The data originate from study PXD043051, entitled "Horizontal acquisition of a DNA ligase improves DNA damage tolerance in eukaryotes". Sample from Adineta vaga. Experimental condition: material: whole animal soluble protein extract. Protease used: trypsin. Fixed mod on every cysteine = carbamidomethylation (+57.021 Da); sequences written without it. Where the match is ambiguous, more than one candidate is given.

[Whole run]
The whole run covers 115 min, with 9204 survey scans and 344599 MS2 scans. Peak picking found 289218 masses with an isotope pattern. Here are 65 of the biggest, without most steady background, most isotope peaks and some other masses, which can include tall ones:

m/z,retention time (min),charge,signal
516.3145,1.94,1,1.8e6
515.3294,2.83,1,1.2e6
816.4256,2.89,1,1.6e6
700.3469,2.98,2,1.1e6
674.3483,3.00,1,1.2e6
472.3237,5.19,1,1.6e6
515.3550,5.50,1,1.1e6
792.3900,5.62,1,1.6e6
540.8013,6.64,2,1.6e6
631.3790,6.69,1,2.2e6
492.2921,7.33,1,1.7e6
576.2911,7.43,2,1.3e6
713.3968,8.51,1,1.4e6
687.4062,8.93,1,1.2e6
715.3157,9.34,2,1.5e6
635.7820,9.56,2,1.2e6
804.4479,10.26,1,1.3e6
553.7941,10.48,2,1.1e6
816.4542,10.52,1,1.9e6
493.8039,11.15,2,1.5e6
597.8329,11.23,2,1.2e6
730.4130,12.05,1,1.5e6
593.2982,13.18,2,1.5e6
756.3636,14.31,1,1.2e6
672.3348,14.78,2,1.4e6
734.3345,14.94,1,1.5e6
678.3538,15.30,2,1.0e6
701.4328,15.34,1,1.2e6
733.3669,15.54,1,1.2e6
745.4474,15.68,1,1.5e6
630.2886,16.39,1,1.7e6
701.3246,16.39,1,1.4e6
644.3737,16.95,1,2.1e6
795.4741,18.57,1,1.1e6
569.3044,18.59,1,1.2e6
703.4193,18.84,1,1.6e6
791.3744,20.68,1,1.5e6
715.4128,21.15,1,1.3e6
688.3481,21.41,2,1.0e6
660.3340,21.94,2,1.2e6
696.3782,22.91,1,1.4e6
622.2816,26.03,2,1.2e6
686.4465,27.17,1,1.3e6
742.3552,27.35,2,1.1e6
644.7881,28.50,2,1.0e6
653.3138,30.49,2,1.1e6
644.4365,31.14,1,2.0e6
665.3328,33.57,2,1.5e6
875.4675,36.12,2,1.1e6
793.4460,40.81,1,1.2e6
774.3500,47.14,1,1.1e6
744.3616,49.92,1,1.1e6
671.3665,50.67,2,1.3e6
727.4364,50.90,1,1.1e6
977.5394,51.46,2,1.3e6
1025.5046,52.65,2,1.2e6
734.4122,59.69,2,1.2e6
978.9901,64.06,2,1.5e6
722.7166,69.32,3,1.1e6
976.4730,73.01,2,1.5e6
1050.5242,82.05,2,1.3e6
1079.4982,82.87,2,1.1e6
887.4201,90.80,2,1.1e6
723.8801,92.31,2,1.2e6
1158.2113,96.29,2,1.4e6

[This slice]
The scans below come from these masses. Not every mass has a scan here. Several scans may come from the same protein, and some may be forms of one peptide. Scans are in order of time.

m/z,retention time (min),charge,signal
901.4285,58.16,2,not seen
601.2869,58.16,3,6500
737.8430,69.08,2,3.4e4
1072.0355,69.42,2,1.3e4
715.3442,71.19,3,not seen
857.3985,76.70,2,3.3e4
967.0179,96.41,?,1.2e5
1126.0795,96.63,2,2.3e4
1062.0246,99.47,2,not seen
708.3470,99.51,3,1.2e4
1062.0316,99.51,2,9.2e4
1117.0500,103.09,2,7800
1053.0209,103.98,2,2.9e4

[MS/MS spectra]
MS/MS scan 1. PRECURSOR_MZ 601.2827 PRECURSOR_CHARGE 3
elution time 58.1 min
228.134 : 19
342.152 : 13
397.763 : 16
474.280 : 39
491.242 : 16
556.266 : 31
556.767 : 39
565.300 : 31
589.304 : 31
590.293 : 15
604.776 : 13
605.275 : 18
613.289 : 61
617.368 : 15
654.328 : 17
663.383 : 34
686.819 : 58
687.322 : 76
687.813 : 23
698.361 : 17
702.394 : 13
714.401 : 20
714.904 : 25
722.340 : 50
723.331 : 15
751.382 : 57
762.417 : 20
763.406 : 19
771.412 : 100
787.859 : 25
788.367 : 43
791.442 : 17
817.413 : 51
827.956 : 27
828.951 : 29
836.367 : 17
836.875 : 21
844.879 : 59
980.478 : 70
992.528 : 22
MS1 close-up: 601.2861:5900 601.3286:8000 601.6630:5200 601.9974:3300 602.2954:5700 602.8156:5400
Peak identities:
y_4	474.280
y_5	589.304
y_6	702.394
y_7	817.413
y_8	980.478
y_9++	556.266
y_10++	613.289
y_11++	686.819
y_12++	722.340
y_13++	787.859
y_14++	844.879
b_2	228.134
y_10-NH3++	604.776
y_14-NH3++	836.367
b_3-NH3	342.152
y_9++ isotope	556.767
y_10-NH3++ isotope	605.275
y_11++ isotope	687.322
y_13++ isotope	788.367
y_14-NH3++ isotope	836.875
Suggested sequence: LNMAFNMYDIDKNGR
Estimated confidence: 0.99
Protein: EF-hand domain-containing protein (XAT740_LOCUS23844, A0A814Y0C9, Adineta ricciae)

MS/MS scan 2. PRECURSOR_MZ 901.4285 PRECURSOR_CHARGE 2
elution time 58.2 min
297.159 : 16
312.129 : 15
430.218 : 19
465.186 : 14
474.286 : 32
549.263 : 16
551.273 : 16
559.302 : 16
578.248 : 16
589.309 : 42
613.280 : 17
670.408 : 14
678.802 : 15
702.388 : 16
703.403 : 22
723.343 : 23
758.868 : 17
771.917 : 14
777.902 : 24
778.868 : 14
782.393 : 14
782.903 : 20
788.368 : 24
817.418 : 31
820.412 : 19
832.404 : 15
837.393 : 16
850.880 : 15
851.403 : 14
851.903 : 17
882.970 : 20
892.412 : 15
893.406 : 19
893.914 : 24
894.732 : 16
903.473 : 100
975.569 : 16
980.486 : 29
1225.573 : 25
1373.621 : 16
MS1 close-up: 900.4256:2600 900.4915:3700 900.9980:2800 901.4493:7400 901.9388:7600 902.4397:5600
The same neutral mass as scan 1, at another charge and at about the same time. Shared peaks include scan 1's y_4, y_5, y_6, y_7, y_8 and y_10++.
Peak identities:
y_4	474.286
y_5	589.309
y_6	702.388
y_7	817.418
y_8	980.486
y_10	1225.573
y_10++	613.280
b_4	430.218
y_13-H2O++	778.868
p-H2O++	892.412
Suggested sequence: LNMAFNMYDIDKNGR
Estimated confidence: 0.99
Protein: EF-hand domain-containing protein (XAT740_LOCUS23844, A0A814Y0C9, Adineta ricciae)

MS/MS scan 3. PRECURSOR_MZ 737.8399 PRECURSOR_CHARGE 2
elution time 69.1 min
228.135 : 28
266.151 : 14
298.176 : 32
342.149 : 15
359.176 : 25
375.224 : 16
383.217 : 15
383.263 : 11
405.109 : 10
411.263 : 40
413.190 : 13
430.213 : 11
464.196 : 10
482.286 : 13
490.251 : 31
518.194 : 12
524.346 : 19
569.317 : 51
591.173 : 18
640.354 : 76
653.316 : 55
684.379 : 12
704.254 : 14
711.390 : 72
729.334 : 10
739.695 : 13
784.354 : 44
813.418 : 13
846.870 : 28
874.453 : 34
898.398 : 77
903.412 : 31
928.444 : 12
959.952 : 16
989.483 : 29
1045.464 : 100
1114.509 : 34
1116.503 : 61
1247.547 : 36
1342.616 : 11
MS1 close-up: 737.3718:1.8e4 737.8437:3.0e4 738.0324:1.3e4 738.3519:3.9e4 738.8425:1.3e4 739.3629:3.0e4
Relative to scan 1, this peptide measures about 327.16 Da lighter. Shared peaks include that scan's b_2. Shifted by that mass: that scan's y_6 to 375.224 (y_3 here), y_7 to 490.251 (y_4 here), y_8 to 653.316 (y_5 here).
Peak identities:
y_3	375.224
y_4	490.251
y_5	653.316
y_6	784.354
y_7	898.398
y_8	1045.464
y_9	1116.503
y_10	1247.547
b_2	228.135
b_3	359.176
b_4	430.213
b_3-NH3	342.149
b_4-NH3	413.190
p-NH3++	729.334
internal NMAF	464.196
Suggested sequence: LNMAFNMYDIDK
Estimated confidence: 0.99
Protein: EF-hand domain-containing protein (XAT740_LOCUS23844, A0A814Y0C9, Adineta ricciae)

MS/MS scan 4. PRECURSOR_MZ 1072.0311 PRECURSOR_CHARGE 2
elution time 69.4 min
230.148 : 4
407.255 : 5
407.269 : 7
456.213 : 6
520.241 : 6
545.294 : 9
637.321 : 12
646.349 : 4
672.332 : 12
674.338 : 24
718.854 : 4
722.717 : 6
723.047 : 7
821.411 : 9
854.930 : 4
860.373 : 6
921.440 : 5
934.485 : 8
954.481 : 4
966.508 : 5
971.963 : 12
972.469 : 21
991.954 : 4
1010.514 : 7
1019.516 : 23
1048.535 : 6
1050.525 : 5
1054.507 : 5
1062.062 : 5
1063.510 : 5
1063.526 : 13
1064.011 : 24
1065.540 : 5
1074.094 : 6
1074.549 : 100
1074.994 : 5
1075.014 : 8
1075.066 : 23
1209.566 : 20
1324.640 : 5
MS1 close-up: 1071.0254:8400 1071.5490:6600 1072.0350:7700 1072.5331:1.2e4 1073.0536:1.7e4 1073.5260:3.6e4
Peak identities:
y_3	407.269
y_5	637.321
y_10	1209.566
y_15++	921.440
y_16++	971.963
b_5	545.294
b_6	674.338
b_7	821.411
b_8	934.485
b_9	1048.535
y_17-H2O++	1019.516
b_15-NH3++	860.373
p-NH3++	1063.510
internal KDEF	520.241
y_16++ isotope	972.469
Suggested sequence: SLTKDEFINGCLQDDFLK
Estimated confidence: 0.99
Protein: EF-hand domain-containing protein (XAT740_LOCUS23844, A0A814Y0C9, Adineta ricciae)

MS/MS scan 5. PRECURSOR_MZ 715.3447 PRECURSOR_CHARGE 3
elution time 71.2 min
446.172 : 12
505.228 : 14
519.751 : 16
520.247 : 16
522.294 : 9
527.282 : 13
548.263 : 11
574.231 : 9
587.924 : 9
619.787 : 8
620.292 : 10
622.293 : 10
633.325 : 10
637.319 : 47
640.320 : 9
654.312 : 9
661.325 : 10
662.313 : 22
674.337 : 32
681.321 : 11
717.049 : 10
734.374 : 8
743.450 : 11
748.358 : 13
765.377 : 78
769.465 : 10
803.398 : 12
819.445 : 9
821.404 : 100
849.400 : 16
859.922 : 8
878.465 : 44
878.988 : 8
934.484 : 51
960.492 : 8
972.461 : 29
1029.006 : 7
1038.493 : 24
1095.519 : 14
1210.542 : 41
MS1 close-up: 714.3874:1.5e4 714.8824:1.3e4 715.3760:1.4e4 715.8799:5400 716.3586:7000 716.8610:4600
Compared with scan 4, this peptide measures about 0.96 Da heavier. Shared peaks include scan 4's b_6, b_7, b_8 and y_5. Shifted by that mass, divided by the ion's charge: that scan's y_10 to 1210.542, y_16++ to 972.461.
Peak identities:
y_4	522.294
y_5	637.319
y_6	765.377
y_7	878.465
y_8	1038.493
y_8++	519.751
y_9	1095.519
y_9++	548.263
y_10	1210.542
y_11++	662.313
y_16++	972.461
y_17++	1029.006
b_6	674.337
b_7	821.404
b_8	934.484
y_5-NH3	620.292
y_6-NH3	748.358
b_5-H2O	527.282
b_7-H2O	803.398
b_12-H2O++	681.321
internal IN(+0.98)GC	446.172
internal DEFI	505.228
Suggested sequence: SLTKDEFIN(+0.98)GCLQDDFLK
Estimated confidence: 0.99
Protein: EF-hand domain-containing protein (XAT740_LOCUS23844, A0A814Y0C9, Adineta ricciae)

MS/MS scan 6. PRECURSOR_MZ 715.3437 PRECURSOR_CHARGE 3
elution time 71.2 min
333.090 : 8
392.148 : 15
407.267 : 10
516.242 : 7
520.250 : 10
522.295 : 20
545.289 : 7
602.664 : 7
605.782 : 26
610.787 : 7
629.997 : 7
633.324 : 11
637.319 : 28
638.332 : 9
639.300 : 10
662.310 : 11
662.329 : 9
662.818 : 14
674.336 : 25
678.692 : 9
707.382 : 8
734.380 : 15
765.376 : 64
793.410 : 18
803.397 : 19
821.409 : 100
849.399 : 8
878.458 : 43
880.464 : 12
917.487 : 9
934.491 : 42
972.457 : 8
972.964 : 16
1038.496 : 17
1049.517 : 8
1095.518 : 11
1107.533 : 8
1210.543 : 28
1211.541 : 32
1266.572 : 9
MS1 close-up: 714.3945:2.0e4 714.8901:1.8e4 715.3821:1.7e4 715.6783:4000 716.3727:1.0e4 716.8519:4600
Same precursor as scan 5 and at about the same time. Shared peaks include scan 5's y_5, y_6, y_7, y_8, y_9, y_10, y_11++ and y_16++.
Peak identities:
y_3	407.267
y_4	522.295
y_5	637.319
y_6	765.376
y_7	878.458
y_8	1038.496
y_9	1095.518
y_10	1210.543
y_10++	605.782
y_11++	662.310
y_16++	972.457
b_5	545.289
b_6	674.336
b_7	821.409
b_8	934.491
b_9	1049.517
b_11	1266.572
b_7-H2O	803.397
a_7	793.410
internal N(+0.98)GC	333.090
internal DEF	392.148
y_16++ isotope	972.964
y_10 isotope	1211.541
Suggested sequence: SLTKDEFIN(+0.98)GCLQDDFLK
Estimated confidence: 0.99
Protein: EF-hand domain-containing protein (XAT740_LOCUS23844, A0A814Y0C9, Adineta ricciae)

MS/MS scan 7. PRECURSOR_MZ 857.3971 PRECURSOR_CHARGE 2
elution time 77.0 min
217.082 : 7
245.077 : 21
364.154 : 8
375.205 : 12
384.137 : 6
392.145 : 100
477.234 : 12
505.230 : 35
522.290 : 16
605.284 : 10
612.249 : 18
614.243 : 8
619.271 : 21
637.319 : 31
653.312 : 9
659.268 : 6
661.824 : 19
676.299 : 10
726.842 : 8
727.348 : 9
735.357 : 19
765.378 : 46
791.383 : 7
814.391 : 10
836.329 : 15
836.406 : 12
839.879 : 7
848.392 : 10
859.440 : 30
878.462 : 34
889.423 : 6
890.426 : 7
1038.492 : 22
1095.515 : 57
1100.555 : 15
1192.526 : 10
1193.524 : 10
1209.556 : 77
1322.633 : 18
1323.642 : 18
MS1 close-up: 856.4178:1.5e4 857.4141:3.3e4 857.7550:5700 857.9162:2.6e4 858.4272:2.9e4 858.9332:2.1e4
Relative to scan 4, the neutral mass is about 429.27 Da lighter. Shared peaks include scan 4's y_5 and y_10. Shifted by that mass: scan 4's b_6 to 245.077 (b_2 here), b_7 to 392.145 (b_3 here), b_8 to 505.230 (b_4 here), b_9 to 619.271 (b_5 here).
Peak identities:
y_4	522.290
y_5	637.319
y_6	765.378
y_7	878.462
y_8	1038.492
y_9	1095.515
y_10	1209.556
y_10++	605.284
y_11	1322.633
y_11++	661.824
y_12++	735.357
b_2	245.077
b_3	392.145
b_4	505.230
b_5	619.271
b_6	676.299
b_7	836.329
y_10-NH3	1192.526
y_11-NH3++	653.312
y_12-NH3++	726.842
b_6-NH3	659.268
a_2	217.082
a_3	364.154
a_4	477.234
p-H2O++	848.392
internal FIN	375.205
y_12-NH3++ isotope	727.348
y_10-NH3 isotope	1193.524
y_11 isotope	1323.642
Suggested sequence: DEFINGCLQDDFLK
Estimated confidence: 0.99
Protein: EF-hand domain-containing protein (XAT740_LOCUS23844, A0A814Y0C9, Adineta ricciae)

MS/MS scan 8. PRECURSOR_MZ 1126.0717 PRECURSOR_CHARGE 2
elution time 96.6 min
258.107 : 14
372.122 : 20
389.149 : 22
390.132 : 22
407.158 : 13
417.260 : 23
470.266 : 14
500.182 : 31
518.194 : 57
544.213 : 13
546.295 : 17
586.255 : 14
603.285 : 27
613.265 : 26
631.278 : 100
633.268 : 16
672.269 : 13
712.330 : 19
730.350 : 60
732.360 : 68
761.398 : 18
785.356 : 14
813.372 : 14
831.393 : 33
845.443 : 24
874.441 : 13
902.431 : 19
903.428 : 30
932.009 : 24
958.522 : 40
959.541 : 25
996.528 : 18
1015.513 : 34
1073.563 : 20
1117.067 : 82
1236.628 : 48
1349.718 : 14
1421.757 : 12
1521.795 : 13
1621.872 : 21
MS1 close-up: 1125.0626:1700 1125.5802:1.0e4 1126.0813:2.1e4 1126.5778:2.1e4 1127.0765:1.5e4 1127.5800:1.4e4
Peak identities:
y_3	417.260
y_4	546.295
y_6	732.360
y_7	845.443
y_8	958.522
y_9	1073.563
y_10	1236.628
y_11	1349.718
y_13	1521.795
y_13++	761.398
b_3	390.132
b_4	518.194
b_5	631.278
b_6	730.350
b_7	831.393
b_8	902.431
b_9	1015.513
b_3-H2O	372.122
b_4-H2O	500.182
b_5-H2O	613.265
b_6-H2O	712.330
b_7-H2O	813.372
a_5	603.285
a_8	874.441
p-H2O++	1117.067
internal EQ	258.107
internal MEQ	389.149
Suggested sequence: EMEQIVTAIYDLLGEENRK
Estimated confidence: 0.99
Protein: EF-hand domain-containing protein (XAT740_LOCUS23844, A0A814Y0C9, Adineta ricciae)

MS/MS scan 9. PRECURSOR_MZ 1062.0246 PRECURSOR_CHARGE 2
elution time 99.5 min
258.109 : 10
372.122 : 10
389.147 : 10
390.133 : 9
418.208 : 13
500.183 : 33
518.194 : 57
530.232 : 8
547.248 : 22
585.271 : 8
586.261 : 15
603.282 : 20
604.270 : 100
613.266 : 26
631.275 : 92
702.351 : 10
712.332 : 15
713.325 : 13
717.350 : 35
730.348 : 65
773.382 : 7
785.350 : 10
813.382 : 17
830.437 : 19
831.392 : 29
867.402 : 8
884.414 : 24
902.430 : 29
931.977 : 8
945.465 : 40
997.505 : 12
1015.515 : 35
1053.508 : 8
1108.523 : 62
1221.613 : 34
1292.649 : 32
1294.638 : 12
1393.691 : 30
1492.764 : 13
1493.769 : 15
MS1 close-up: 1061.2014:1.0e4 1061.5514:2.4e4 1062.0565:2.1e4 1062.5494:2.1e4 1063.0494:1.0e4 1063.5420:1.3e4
Compared with scan 8, this peptide measures about 128.09 Da lighter. Shared peaks include scan 8's b_3, b_4, b_5, b_6, b_7, b_8 and b_9. Shifted by that mass: that scan's y_4 to 418.208 (y_3 here), y_6 to 604.270 (y_5 here), y_7 to 717.350 (y_6 here), y_8 to 830.437 (y_7 here), y_9 to 945.465 (y_8 here).
Peak identities:
y_3	418.208
y_4	547.248
y_5	604.270
y_6	717.350
y_7	830.437
y_8	945.465
y_9	1108.523
y_10	1221.613
y_11	1292.649
y_12	1393.691
y_13	1492.764
y_16++	931.977
y_17++	997.505
b_3	390.133
b_4	518.194
b_5	631.275
b_6	730.348
b_7	831.392
b_8	902.430
b_9	1015.515
y_5-H2O	586.261
b_3-H2O	372.122
b_4-H2O	500.183
b_5-H2O	613.266
b_6-H2O	712.332
b_6-NH3	713.325
b_7-H2O	813.382
b_8-H2O	884.414
a_5	603.282
a_6	702.351
p-NH3++	1053.508
internal EQ	258.109
internal MEQ	389.147
y_13 isotope	1493.769
Suggested sequence: EMEQIVTAIYDLLGEENR
Estimated confidence: 0.99
Protein: EF-hand domain-containing protein (XAT740_LOCUS23844, A0A814Y0C9, Adineta ricciae)

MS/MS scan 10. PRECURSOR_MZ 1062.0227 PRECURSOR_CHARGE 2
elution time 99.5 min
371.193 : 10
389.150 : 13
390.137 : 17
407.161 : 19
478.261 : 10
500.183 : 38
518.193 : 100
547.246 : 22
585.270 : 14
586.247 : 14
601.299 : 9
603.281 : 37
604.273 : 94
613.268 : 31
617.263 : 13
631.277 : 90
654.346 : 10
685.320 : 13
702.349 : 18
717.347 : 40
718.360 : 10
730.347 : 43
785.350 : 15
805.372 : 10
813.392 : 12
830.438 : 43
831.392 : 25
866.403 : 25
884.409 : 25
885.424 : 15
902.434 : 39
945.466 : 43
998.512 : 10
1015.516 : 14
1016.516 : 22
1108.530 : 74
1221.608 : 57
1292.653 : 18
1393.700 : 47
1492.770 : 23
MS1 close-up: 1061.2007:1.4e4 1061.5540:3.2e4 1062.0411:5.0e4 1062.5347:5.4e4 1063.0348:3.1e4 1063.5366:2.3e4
The same precursor as scan 9 and at about the same time. Shared peaks include that scan's y_6, y_7, y_8, y_9, y_10, y_11, y_12 and y_13.
Peak identities:
y_4	547.246
y_5	604.273
y_6	717.347
y_7	830.438
y_8	945.466
y_9	1108.530
y_10	1221.608
y_11	1292.653
y_12	1393.700
y_13	1492.770
b_3	390.137
b_4	518.193
b_5	631.277
b_6	730.347
b_7	831.392
b_8	902.434
b_9	1015.516
b_4-H2O	500.183
b_5-H2O	613.268
a_5	603.281
a_6	702.349
internal EQI	371.193
internal MEQ	389.150
Suggested sequence: EMEQIVTAIYDLLGEENR
Estimated confidence: 0.99
Protein: EF-hand domain-containing protein (XAT740_LOCUS23844, A0A814Y0C9, Adineta ricciae)

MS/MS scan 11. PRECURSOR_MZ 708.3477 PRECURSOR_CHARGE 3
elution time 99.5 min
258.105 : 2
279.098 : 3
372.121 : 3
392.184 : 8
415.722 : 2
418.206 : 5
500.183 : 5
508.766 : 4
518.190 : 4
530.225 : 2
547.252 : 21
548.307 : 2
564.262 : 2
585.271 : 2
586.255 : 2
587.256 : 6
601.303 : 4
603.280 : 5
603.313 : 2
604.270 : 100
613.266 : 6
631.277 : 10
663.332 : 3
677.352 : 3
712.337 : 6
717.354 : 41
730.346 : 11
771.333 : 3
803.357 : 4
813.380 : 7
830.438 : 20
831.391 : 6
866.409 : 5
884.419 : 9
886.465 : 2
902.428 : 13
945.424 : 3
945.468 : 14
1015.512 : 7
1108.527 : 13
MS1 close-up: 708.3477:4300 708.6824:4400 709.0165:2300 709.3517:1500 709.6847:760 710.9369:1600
The same neutral mass as scan 10, at another charge and at about the same time. Shared peaks include that scan's b_8, b_9, y_4, y_5, y_6, y_7, y_8 and y_9.
Peak identities:
y_3	418.206
y_4	547.252
y_5	604.270
y_6	717.354
y_7	830.438
y_7++	415.722
y_8	945.468
y_9	1108.527
b_4	518.190
b_5	631.277
b_6	730.346
b_7	831.391
b_8	902.428
b_9	1015.512
y_4-NH3	530.225
y_5-H2O	586.255
b_3-H2O	372.121
b_4-H2O	500.183
b_5-H2O	613.266
b_6-H2O	712.337
b_7-H2O	813.380
b_8-H2O	884.419
a_5	603.280
internal YD	279.098
internal IYD	392.184
Suggested sequence: EMEQIVTAIYDLLGEENR
Estimated confidence: 0.99
Protein: EF-hand domain-containing protein (XAT740_LOCUS23844, A0A814Y0C9, Adineta ricciae)

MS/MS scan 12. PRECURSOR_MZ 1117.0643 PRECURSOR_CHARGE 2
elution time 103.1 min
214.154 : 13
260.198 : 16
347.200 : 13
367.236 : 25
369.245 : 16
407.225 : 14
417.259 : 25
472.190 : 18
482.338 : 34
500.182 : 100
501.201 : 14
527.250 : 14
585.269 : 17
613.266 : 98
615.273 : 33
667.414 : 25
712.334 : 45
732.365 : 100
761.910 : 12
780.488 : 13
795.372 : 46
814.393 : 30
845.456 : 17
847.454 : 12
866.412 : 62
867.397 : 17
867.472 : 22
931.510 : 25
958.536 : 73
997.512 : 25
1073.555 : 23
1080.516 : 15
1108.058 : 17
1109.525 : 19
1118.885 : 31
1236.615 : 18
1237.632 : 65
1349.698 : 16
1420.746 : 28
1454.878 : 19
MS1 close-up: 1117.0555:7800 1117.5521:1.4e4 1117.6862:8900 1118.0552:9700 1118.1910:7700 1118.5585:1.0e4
Relative to scan 8, this peptide measures about 18.01 Da lighter. The peaks in common include scan 8's y_3, y_6, y_7, y_8, y_9, y_10 and y_11. Shifted by that mass: scan 8's b_4 to 500.182, b_5 to 613.266, b_6 to 712.334, b_9 to 997.512.
Peak identities:
y_3	417.259
y_6	732.365
y_7	845.456
y_8	958.536
y_9	1073.555
y_10	1236.615
y_11	1349.698
y_12	1420.746
y_15++	867.472
y_16++	931.510
b_4	500.182
b_5	613.266
b_6	712.334
b_9	997.512
b_7-H2O	795.372
b_8-H2O	866.412
b_8-NH3	867.397
a_4	472.190
a_5	585.269
p-H2O++	1108.058
Suggested sequence: (-18.01)-EMEQIVTAIYDLLGEENRK
Estimated confidence: 0.75
Protein: EF-hand domain-containing protein (XAT740_LOCUS23844, A0A814Y0C9, Adineta ricciae), if the peptide is right

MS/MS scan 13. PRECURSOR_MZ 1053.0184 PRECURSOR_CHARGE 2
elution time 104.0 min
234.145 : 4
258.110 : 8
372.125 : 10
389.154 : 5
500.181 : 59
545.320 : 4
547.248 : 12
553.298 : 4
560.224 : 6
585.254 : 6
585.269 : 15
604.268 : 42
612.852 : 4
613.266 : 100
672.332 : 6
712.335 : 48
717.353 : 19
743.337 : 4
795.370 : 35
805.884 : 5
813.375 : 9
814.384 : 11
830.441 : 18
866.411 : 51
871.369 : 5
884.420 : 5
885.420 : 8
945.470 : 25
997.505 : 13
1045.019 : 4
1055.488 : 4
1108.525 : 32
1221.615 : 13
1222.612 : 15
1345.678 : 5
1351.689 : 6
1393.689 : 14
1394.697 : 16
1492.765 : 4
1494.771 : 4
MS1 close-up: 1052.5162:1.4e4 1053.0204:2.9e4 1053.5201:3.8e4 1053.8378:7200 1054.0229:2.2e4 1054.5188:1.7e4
Compared with scan 11, the neutral mass is about 18.00 Da lighter. Recurring here: that scan's y_4, y_5, y_6, y_7, y_8 and y_9. Moved by the same mass: scan 11's b_4 to 500.181, b_5 to 613.266, b_6 to 712.335, b_7 to 813.375, b_8 to 884.420.
Peak identities:
y_4	547.248
y_5	604.268
y_6	717.353
y_7	830.441
y_8	945.470
y_9	1108.525
y_10	1221.615
y_12	1393.689
y_13	1492.765
b_3	372.125
b_4	500.181
b_5	613.266
b_6	712.335
b_7	813.375
b_8	884.420
b_9	997.505
b_7-H2O	795.370
b_8-H2O	866.411
a_5	585.269
internal EQ	258.110
y_10 isotope	1222.612
y_12 isotope	1394.697
Suggested sequence: (-18.01)-EMEQIVTAIYDLLGEENR
Estimated confidence: 0.75
Protein: EF-hand domain-containing protein (XAT740_LOCUS23844, A0A814Y0C9, Adineta ricciae), if the peptide is right

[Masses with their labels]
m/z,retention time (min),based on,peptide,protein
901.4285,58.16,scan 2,LNMAFNMYDIDKNGR,EF-hand domain-containing protein (A0A814Y0C9)
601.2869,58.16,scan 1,LNMAFNMYDIDKNGR,EF-hand domain-containing protein (A0A814Y0C9)
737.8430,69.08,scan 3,LNMAFNMYDIDK,EF-hand domain-containing protein (A0A814Y0C9)
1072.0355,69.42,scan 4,SLTKDEFINGCLQDDFLK,EF-hand domain-containing protein (A0A814Y0C9)
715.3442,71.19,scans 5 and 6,SLTKDEFIN(+0.98)GCLQDDFLK,EF-hand domain-containing protein (A0A814Y0C9)
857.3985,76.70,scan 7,DEFINGCLQDDFLK,EF-hand domain-containing protein (A0A814Y0C9)
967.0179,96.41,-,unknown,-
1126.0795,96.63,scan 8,EMEQIVTAIYDLLGEENRK,EF-hand domain-containing protein (A0A814Y0C9)
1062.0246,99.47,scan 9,EMEQIVTAIYDLLGEENR,EF-hand domain-containing protein (A0A814Y0C9)
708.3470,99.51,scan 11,EMEQIVTAIYDLLGEENR,EF-hand domain-containing protein (A0A814Y0C9)
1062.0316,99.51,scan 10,EMEQIVTAIYDLLGEENR,EF-hand domain-containing protein (A0A814Y0C9)
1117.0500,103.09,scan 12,(-18.01)-EMEQIVTAIYDLLGEENRK (uncertain),"EF-hand domain-containing protein (A0A814Y0C9), if the peptide is right"
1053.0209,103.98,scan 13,(-18.01)-EMEQIVTAIYDLLGEENR (uncertain),"EF-hand domain-containing protein (A0A814Y0C9), if the peptide is right"

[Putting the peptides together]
- Scans 1, 2, 3, 4, 5, 6, 7, 8, 9, 10 and 11: 6 peptides of EF-hand domain-containing protein (XAT740_LOCUS23844, A0A814Y0C9, Adineta ricciae). These scans cover residues 108-122, 127-145 and 168-185 of its 192 residues. Scans 12 and 13 may belong here too.